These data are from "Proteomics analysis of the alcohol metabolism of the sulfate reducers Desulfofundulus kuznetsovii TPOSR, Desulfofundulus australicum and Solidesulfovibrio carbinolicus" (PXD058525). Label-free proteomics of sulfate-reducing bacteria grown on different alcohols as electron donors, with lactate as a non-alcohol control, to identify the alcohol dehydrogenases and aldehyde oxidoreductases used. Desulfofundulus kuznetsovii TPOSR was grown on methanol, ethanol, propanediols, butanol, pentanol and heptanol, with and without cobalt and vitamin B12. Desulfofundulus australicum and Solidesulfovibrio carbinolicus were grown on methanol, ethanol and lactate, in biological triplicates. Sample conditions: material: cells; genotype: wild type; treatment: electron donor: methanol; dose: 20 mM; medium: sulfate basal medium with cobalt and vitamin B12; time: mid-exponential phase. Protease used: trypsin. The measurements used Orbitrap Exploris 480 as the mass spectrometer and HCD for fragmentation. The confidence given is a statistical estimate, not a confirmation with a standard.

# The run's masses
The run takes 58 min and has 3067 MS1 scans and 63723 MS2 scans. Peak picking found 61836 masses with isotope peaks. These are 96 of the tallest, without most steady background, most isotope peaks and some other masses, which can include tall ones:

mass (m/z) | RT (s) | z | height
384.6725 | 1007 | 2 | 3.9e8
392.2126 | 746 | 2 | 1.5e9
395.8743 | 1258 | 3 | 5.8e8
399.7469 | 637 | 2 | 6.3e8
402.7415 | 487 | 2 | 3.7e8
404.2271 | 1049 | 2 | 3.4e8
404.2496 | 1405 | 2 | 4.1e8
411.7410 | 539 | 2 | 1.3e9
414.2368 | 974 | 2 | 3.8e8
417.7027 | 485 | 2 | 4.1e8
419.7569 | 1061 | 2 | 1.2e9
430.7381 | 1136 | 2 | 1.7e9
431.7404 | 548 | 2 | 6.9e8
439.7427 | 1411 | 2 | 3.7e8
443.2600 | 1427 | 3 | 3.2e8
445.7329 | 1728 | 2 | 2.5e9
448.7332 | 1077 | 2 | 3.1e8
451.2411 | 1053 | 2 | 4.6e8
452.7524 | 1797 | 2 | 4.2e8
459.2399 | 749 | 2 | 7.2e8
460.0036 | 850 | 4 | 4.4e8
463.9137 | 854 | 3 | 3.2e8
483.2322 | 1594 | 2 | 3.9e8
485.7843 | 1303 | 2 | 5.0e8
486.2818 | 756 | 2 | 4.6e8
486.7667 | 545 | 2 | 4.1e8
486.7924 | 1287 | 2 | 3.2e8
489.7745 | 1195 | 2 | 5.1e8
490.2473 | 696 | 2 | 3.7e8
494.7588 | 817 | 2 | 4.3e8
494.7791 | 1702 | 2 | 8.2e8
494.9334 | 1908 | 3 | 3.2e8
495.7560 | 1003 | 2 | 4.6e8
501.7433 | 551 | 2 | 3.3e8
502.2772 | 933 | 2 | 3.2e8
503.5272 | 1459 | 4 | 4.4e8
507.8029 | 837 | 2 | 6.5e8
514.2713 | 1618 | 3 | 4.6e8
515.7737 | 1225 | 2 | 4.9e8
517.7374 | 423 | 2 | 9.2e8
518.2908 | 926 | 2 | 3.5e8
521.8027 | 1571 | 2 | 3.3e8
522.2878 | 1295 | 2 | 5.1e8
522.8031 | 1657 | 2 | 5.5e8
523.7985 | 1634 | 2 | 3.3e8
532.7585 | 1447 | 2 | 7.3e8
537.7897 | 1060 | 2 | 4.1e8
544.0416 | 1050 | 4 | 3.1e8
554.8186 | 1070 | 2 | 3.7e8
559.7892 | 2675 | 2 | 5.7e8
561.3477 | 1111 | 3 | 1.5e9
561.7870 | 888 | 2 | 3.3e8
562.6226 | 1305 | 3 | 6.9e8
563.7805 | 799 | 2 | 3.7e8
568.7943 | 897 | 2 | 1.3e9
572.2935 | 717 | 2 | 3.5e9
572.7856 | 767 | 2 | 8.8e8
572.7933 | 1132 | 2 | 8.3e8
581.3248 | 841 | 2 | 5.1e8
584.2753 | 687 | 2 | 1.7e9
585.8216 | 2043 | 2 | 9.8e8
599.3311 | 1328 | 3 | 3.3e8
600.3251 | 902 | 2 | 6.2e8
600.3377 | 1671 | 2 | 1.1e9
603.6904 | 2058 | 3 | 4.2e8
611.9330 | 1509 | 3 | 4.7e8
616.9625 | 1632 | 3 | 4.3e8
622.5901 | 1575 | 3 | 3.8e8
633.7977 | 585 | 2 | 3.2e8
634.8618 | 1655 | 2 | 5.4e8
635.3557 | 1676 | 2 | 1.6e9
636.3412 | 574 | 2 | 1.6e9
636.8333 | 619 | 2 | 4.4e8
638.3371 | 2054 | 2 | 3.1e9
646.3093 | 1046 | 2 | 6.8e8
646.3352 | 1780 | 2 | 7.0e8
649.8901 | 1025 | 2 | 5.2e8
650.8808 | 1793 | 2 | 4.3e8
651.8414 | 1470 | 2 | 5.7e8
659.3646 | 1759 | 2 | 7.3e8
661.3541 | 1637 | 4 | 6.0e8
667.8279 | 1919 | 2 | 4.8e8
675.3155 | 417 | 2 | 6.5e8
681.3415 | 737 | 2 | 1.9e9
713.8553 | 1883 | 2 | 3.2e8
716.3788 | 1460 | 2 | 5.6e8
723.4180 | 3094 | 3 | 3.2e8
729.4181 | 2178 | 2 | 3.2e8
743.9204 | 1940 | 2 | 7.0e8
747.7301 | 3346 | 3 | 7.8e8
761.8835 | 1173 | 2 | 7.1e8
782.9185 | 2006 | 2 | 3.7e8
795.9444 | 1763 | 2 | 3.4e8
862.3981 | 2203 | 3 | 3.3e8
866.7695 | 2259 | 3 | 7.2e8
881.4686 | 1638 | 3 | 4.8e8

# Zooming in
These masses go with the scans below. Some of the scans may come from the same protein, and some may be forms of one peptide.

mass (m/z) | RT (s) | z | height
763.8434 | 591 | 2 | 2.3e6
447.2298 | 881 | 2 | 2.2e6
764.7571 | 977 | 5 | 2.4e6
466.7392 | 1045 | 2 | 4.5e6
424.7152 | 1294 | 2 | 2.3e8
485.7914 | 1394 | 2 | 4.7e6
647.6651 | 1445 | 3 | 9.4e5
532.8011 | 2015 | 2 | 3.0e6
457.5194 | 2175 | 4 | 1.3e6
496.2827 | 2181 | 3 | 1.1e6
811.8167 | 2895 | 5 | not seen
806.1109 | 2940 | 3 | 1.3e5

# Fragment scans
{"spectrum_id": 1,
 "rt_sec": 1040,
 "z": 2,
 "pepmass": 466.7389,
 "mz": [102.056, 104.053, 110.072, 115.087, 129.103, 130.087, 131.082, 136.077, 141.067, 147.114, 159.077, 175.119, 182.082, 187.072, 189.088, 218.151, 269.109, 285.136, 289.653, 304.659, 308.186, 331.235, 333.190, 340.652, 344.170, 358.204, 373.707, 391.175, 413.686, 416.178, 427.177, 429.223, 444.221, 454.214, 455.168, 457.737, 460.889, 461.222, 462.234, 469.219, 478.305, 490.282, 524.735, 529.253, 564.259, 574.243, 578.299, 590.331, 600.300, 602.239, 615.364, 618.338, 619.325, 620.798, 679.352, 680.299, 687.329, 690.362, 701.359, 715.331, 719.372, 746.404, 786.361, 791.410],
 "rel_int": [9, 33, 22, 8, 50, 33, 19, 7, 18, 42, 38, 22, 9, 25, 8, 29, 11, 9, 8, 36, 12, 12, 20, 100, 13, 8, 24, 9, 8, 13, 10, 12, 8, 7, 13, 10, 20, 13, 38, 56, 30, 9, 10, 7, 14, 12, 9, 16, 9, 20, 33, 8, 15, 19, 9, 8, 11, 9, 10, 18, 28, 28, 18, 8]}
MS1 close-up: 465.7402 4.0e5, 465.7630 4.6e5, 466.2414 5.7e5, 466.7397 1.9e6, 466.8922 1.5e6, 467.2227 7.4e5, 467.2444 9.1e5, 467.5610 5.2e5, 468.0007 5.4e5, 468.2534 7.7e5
Candidate: GEMHFLAK
Chance of being right: 99%
From: Uncharacterized protein (C3Y92_08830, A0A4P6HJE2, Solidesulfovibrio carbinolicus)
Labelled peaks:
| m/z | ion |
|---|---|
| 102.056 | imm E |
| 104.053 | imm M |
| 110.072 | imm H |
| 129.103 | y1-18 |
| 130.087 | y1-17 |
| 147.114 | y1 |
| 159.077 | a2 |
| 187.072 | b2 |
| 218.151 | y2 |
| 308.186 | y5^2+ |
| 331.235 | y3 |
| 373.707 | y6^2+ |
| 416.178 | internal MHF |
| 427.177 | a4 |
| 429.223 | y7-18^2+ |
| 455.168 | b4 |
| 457.737 | precursor-18^2+ |
| 478.305 | y4 |
| 574.243 | a5 |
| 602.239 | b5 |
| 615.364 | y5 |
| 687.329 | a6 |
| 715.331 | b6 |
| 746.404 | y6 |
| 786.361 | b7 |

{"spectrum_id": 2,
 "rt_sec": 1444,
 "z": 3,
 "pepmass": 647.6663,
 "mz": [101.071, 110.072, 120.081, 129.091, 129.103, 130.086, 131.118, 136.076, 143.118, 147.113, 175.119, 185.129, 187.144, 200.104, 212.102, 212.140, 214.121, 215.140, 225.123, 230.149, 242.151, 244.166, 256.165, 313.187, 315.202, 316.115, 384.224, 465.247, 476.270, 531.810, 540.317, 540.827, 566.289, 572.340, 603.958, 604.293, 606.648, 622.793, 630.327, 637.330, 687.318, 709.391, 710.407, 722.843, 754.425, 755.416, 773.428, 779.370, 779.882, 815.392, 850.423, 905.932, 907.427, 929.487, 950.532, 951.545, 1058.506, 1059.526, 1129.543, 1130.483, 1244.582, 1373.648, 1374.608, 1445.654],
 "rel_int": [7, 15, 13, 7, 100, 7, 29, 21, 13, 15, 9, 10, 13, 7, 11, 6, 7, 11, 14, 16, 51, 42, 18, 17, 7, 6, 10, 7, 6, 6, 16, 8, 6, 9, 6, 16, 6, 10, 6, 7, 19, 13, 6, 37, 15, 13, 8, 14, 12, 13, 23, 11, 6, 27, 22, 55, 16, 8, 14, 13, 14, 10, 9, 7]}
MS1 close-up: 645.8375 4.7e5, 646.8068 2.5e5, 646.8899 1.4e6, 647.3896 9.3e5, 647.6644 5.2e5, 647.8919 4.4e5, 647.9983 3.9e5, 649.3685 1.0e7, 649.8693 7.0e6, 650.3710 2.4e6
Candidate: IQAALAEDAEGYHGSLAPK
Chance of being right: 99%
From: Uncharacterized protein (C3Y92_13665, A0A4V0YR14, Solidesulfovibrio carbinolicus)
Labelled peaks:
| m/z | ion |
|---|---|
| 101.071 | imm Q |
| 110.072 | imm H |
| 129.103 | y1-18 |
| 130.086 | y1-17 |
| 136.076 | imm Y |
| 147.113 | y1 |
| 185.129 | internal AL |
| 200.104 | internal QA |
| 225.123 | b2-17 |
| 242.151 | b2 |
| 244.166 | y2 |
| 256.165 | internal AAL |
| 313.187 | b3 |
| 315.202 | y3 |
| 316.115 | internal AED |
| 384.224 | b4 |
| 465.247 | y9^2+ |
| 572.340 | y6 |
| 622.793 | y12^2+ |
| 687.318 | y13^2+ |
| 709.391 | y7 |
| 722.843 | y14^2+ |
| 779.370 | y15^2+ |
| 850.423 | y17^2+ |
| 905.932 | y18-17^2+ |
| 929.487 | y9 |
| 1058.506 | y10 |
| 1129.543 | y11 |
| 1244.582 | y12 |
| 1373.648 | y13 |

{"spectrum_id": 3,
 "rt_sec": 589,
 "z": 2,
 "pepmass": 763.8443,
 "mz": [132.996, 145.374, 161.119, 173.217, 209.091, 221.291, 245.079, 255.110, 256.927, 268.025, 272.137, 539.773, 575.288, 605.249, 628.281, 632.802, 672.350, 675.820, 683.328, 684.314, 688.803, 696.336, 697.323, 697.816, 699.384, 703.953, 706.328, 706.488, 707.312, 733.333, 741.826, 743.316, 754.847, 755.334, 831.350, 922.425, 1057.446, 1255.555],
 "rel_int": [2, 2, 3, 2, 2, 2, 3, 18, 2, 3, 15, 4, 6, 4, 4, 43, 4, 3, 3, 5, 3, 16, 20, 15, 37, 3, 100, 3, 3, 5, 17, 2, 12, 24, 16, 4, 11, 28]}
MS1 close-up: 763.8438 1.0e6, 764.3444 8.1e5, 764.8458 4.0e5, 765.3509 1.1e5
Candidate: DRPTPEPERADED
Chance of being right: 99%
From: Uncharacterized protein (C3Y92_13665, A0A4V0YR14, Solidesulfovibrio carbinolicus)
Labelled peaks:
| m/z | ion |
|---|---|
| 245.079 | y2-18 |
| 255.110 | b2-17 |
| 272.137 | b2 |
| 539.773 | b9^2+ |
| 575.288 | b10^2+ |
| 605.249 | y5 |
| 628.281 | y11^2+ |
| 632.802 | b11^2+ |
| 688.803 | b12-17^2+ |
| 696.336 | b6 |
| 697.323 | b12^2+ |
| 697.816 | y12-17^2+ |
| 706.328 | y12^2+ |
| 754.847 | precursor-18^2+ |
| 755.334 | precursor-17^2+ |
| 831.350 | y7 |
| 922.425 | b8 |
| 1057.446 | y9 |
| 1255.555 | y11 |

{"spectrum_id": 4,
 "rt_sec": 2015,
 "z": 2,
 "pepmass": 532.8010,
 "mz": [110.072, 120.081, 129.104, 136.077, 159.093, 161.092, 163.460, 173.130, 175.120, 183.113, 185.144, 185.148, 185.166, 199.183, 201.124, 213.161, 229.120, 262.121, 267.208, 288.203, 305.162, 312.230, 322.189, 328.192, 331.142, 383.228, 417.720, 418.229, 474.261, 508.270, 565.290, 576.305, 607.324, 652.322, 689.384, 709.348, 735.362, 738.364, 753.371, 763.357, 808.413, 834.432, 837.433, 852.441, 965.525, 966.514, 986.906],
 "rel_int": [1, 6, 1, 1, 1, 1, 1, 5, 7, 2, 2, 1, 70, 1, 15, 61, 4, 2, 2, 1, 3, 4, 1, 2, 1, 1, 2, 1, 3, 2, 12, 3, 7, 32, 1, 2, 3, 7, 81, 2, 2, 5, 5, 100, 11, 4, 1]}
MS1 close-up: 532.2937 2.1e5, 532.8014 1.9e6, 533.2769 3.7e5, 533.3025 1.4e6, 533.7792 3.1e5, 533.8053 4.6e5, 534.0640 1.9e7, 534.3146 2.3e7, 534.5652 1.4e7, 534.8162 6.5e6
Candidate: VLVTSGWFR
Chance of being right: 99%
From: Uncharacterized protein (C3Y92_13665, A0A4V0YR14, Solidesulfovibrio carbinolicus)
Labelled peaks:
| m/z | ion |
|---|---|
| 120.081 | imm F |
| 159.093 | imm W |
| 173.130 | internal VT-28 |
| 175.120 | y1 |
| 183.113 | internal VT-18 |
| 185.166 | a2 |
| 201.124 | internal VT |
| 213.161 | b2 |
| 305.162 | y2-17 |
| 312.230 | b3 |
| 322.189 | y2 |
| 331.142 | internal SGW |
| 417.720 | y7-18^2+ |
| 474.261 | y8-18^2+ |
| 508.270 | y3 |
| 565.290 | y4 |
| 652.322 | y5 |
| 735.362 | y6-18 |
| 753.371 | y6 |
| 834.432 | y7-18 |
| 852.441 | y7 |
| 965.525 | y8 |

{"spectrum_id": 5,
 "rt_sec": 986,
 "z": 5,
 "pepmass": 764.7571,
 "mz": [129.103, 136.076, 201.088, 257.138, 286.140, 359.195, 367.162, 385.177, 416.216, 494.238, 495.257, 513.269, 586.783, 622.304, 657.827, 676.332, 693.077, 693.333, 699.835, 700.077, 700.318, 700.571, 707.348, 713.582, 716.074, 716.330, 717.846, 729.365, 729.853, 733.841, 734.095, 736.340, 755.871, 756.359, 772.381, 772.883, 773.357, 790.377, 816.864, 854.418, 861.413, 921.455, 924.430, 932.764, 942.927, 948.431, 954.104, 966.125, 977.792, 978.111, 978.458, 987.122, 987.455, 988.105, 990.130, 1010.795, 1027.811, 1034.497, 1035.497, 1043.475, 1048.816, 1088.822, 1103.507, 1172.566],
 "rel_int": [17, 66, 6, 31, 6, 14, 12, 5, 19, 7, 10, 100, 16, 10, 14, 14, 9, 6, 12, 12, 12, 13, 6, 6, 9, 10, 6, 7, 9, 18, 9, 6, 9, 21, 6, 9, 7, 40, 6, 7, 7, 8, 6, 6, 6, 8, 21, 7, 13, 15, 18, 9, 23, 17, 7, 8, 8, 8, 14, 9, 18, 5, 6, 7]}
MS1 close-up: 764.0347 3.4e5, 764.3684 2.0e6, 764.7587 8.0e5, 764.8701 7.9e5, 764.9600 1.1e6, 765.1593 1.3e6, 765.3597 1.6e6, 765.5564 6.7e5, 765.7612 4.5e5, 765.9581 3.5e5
Candidate: no confident match

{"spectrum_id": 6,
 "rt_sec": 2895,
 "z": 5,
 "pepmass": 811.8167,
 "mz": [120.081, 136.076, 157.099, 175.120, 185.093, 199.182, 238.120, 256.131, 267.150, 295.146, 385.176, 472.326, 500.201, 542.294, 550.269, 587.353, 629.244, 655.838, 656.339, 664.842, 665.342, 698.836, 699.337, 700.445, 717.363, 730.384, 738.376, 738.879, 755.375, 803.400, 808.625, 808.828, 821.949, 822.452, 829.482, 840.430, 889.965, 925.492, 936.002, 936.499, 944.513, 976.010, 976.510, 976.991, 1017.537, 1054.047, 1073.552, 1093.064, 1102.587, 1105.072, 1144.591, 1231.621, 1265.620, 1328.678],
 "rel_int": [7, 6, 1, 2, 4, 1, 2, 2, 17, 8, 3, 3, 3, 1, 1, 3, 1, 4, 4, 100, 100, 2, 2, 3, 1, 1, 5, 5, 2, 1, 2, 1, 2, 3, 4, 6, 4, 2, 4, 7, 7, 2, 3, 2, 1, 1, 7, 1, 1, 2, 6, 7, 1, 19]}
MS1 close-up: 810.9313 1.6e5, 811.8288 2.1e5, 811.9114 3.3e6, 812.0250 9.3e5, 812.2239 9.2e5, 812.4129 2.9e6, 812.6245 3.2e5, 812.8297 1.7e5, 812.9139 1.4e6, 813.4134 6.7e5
Candidate: no confident match
Seems to contain ions of: FFPSAEDEIDALLR [z=2] - y1 175.120, b2 295.146, y4 472.326, b5 550.269, y5 587.353, y7 829.482, y9 1073.552, y10 1144.591, y11 1231.621, y12 1328.678

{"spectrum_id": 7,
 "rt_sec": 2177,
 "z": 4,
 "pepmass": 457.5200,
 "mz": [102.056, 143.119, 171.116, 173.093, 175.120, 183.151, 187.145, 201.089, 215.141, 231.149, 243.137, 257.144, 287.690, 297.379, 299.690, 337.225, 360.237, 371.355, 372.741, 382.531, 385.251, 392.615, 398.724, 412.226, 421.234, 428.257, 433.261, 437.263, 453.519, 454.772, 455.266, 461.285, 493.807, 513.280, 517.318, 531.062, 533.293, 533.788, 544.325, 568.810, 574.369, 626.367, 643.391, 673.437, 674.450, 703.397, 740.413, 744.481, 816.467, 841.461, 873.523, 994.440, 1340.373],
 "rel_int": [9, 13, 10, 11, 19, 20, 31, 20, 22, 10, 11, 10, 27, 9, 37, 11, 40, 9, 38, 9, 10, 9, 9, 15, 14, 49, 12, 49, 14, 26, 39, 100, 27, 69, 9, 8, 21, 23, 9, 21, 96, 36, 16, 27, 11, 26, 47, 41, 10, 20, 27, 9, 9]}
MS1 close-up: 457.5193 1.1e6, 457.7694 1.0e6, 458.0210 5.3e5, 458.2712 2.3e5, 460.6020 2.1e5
Candidate: ALRGDLNTLEAVLTGKR
Chance of being right: 99%
From: Uncharacterized protein (C3Y92_08830, A0A4P6HJE2, Solidesulfovibrio carbinolicus)
Labelled peaks:
| m/z | ion |
|---|---|
| 102.056 | imm E |
| 171.116 | b3^2+ |
| 173.093 | internal EA-28 |
| 175.120 | y1 |
| 187.145 | internal TL-28 |
| 201.089 | internal EA |
| 215.141 | internal TL |
| 231.149 | y4^2+ |
| 243.137 | internal LE |
| 257.144 | b5^2+ |
| 287.690 | y5^2+ |
| 337.225 | y6^2+ |
| 360.237 | y3 |
| 372.741 | y7^2+ |
| 385.251 | internal AVLT |
| 412.226 | b8-18^2+ |
| 421.234 | b8^2+ |
| 428.257 | y8-18^2+ |
| 437.263 | y8^2+ |
| 461.285 | y4 |
| 493.807 | y9^2+ |
| 513.280 | b5 |
| 533.293 | b10-18^2+ |
| 533.788 | b10-17^2+ |
| 544.325 | y10^2+ |
| 568.810 | b11-18^2+ |
| 574.369 | y5 |
| 626.367 | b6 |
| 673.437 | y6 |
| 740.413 | b7 |
| 744.481 | y7 |
| 841.461 | b8 |
| 873.523 | y8 |

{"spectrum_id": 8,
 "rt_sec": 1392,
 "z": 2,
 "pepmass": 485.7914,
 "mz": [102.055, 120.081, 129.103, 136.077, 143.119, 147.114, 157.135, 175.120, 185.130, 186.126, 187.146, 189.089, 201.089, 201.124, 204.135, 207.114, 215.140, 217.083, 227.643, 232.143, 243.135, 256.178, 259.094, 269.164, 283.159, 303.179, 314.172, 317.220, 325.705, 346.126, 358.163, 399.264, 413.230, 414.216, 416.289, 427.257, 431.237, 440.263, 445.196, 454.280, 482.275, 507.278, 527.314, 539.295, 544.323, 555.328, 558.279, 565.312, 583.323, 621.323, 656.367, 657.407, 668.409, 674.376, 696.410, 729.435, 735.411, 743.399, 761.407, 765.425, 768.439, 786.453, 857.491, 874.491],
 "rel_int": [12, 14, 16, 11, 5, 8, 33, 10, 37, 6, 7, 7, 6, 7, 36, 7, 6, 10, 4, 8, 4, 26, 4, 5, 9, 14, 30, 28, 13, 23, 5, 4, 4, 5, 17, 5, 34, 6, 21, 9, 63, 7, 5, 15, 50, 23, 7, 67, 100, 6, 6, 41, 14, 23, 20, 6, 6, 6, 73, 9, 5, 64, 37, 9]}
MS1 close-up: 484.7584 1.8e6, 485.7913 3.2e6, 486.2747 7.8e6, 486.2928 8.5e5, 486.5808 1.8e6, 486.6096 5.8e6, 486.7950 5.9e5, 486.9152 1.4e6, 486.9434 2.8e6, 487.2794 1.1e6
Candidate: LAELLQAGR
Chance of being right: 99%
From: Uncharacterized protein (C3Y92_08830, A0A4P6HJE2, Solidesulfovibrio carbinolicus)
Labelled peaks:
| m/z | ion |
|---|---|
| 102.055 | imm E |
| 157.135 | a2 |
| 175.120 | y1 |
| 185.130 | b2 |
| 232.143 | y2 |
| 303.179 | y3 |
| 314.172 | b3 |
| 399.264 | a4 |
| 413.230 | y4-18 |
| 414.216 | y4-17 |
| 427.257 | b4 |
| 431.237 | y4 |
| 544.323 | y5 |
| 657.407 | y6 |
| 768.439 | y7-18 |
| 786.453 | y7 |
| 857.491 | y8 |
Likely also present: RVPETLSEEVIGK [z=3] - y1 147.114, y2 204.135, b2 256.178, y3 317.220, y4 416.289, b4 482.275, b5 583.323, y6 674.376, b6 696.410, y7 761.407, y8 874.491

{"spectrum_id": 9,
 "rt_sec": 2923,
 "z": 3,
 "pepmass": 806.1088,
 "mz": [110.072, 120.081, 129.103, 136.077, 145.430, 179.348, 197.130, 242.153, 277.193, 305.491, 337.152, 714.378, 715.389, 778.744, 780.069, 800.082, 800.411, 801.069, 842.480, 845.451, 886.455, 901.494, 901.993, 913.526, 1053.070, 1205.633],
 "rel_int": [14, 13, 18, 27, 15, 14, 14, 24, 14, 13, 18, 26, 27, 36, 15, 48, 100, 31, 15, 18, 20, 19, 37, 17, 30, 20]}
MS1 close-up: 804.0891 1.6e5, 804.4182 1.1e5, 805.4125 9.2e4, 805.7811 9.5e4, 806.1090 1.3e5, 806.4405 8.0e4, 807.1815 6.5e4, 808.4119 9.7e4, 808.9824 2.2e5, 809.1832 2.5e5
Candidate: none found

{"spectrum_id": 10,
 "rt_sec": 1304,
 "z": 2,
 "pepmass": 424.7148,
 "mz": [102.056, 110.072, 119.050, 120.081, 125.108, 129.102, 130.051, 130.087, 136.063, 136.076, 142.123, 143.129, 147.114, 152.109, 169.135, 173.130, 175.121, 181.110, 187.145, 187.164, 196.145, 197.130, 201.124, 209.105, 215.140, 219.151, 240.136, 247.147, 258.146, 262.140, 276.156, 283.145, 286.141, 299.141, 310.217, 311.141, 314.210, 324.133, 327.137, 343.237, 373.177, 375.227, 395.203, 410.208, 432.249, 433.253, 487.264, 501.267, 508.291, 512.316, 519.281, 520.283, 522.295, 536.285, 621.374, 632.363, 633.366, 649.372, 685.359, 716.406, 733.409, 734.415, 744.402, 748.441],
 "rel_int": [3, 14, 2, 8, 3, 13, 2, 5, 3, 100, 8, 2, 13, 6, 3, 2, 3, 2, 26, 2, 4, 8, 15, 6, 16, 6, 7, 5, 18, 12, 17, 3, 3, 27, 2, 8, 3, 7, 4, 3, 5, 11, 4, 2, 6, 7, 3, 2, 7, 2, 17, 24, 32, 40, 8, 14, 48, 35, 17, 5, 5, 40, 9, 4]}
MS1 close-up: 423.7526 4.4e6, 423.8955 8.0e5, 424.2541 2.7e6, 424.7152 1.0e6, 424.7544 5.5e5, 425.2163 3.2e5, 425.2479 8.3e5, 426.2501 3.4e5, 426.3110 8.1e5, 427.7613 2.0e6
Candidate: none found

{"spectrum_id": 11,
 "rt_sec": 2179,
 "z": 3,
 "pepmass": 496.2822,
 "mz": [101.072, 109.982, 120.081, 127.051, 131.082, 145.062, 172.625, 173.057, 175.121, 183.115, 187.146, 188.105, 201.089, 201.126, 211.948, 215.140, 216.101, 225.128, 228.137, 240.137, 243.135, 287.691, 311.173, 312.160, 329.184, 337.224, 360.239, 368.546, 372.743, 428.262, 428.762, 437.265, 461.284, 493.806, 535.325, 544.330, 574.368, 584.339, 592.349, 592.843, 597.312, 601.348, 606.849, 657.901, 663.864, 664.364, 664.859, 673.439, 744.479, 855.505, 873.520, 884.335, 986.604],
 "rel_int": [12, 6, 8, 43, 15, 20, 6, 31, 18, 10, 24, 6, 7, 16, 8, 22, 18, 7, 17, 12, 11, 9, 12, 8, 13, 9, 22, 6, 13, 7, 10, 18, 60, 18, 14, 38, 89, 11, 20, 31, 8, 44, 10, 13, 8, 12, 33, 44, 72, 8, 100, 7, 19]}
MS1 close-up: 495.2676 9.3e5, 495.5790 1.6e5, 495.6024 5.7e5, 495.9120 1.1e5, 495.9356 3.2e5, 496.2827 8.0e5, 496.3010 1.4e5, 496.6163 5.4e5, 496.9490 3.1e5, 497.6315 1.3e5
Against scan 7, the neutral mass is about 340.23 Da lighter. Recurring here: scan 7's y6, y6^2+, y7, y7^2+, y8, y8^2+, y9^2+ and y10^2+. Shifted by that mass: that scan's b5 to 173.057 (b2 here).
Candidate: GDLNTLEAVLTGKR
Chance of being right: 99%
From: Uncharacterized protein (C3Y92_08830, A0A4P6HJE2, Solidesulfovibrio carbinolicus)
Labelled peaks:
| m/z | ion |
|---|---|
| 145.062 | a2 |
| 173.057 | b2 |
| 175.121 | y1 |
| 187.146 | internal TL-28 |
| 188.105 | internal NT-28 |
| 201.089 | internal EA |
| 215.140 | internal TL |
| 216.101 | internal NT |
| 228.137 | internal LN |
| 243.135 | internal LE |
| 287.691 | y5^2+ |
| 311.173 | internal LNT-18 |
| 329.184 | internal LNT |
| 337.224 | y6^2+ |
| 360.239 | y3 |
| 372.743 | y7^2+ |
| 428.262 | y8-18^2+ |
| 437.265 | y8^2+ |
| 461.284 | y4 |
| 493.806 | y9^2+ |
| 535.325 | y10-18^2+ |
| 544.330 | y10^2+ |
| 574.368 | y5 |
| 592.349 | y11-18^2+ |
| 592.843 | y11-17^2+ |
| 601.348 | y11^2+ |
| 657.901 | y12^2+ |
| 673.439 | y6 |
| 744.479 | y7 |
| 855.505 | y8-18 |
| 873.520 | y8 |
| 986.604 | y9 |

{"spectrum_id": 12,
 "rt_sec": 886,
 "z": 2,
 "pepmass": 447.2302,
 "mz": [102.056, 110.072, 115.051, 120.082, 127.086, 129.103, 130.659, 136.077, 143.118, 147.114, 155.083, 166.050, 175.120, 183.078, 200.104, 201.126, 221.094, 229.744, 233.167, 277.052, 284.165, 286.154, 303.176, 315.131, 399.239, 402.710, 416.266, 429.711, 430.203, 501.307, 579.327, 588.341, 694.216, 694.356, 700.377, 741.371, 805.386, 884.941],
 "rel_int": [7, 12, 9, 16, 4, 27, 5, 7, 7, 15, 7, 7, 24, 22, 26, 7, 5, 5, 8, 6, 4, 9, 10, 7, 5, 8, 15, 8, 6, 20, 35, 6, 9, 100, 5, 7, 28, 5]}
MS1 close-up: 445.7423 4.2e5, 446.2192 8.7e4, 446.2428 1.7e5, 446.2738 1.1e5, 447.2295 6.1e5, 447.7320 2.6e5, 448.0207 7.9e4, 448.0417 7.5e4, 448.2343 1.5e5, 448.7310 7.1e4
Candidate: AQDYLQR
Chance of being right: 99%
From: Uncharacterized protein (C3Y92_08830, A0A4P6HJE2, Solidesulfovibrio carbinolicus)
Labelled peaks:
| m/z | ion |
|---|---|
| 136.077 | imm Y |
| 175.120 | y1 |
| 183.078 | b2-17 |
| 200.104 | b2 |
| 286.154 | y2-17 |
| 303.176 | y2 |
| 315.131 | b3 |
| 399.239 | y3-17 |
| 402.710 | y6-18^2+ |
| 416.266 | y3 |
| 579.327 | y4 |
| 694.356 | y5 |
| 805.386 | y6-17 |

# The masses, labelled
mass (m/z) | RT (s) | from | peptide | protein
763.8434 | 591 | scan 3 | DRPTPEPERADED | Uncharacterized protein (A0A4V0YR14)
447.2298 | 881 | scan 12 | AQDYLQR | Uncharacterized protein (A0A4P6HJE2)
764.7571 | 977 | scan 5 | unknown | -
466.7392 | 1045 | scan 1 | GEMHFLAK | Uncharacterized protein (A0A4P6HJE2)
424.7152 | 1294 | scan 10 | unknown | -
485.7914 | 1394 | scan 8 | LAELLQAGR | Uncharacterized protein (A0A4P6HJE2)
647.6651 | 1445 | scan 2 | IQAALAEDAEGYHGSLAPK | Uncharacterized protein (A0A4V0YR14)
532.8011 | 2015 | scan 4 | VLVTSGWFR | Uncharacterized protein (A0A4V0YR14)
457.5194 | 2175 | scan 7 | ALRGDLNTLEAVLTGKR | Uncharacterized protein (A0A4P6HJE2)
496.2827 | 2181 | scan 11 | GDLNTLEAVLTGKR | Uncharacterized protein (A0A4P6HJE2)
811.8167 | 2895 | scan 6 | unknown | -
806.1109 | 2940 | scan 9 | unknown | -

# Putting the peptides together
- Scans 1, 7, 8, 11 and 12: 5 peptides of Uncharacterized protein (C3Y92_08830, A0A4P6HJE2, Solidesulfovibrio carbinolicus). These scans cover residues 32-48, 91-97, 116-123 and 134-142 of its 168 residues.
- Scans 2, 3 and 4: 3 peptides of Uncharacterized protein (C3Y92_13665, A0A4V0YR14, Solidesulfovibrio carbinolicus). These scans cover residues 12-20 and 63-94 of its 94 residues.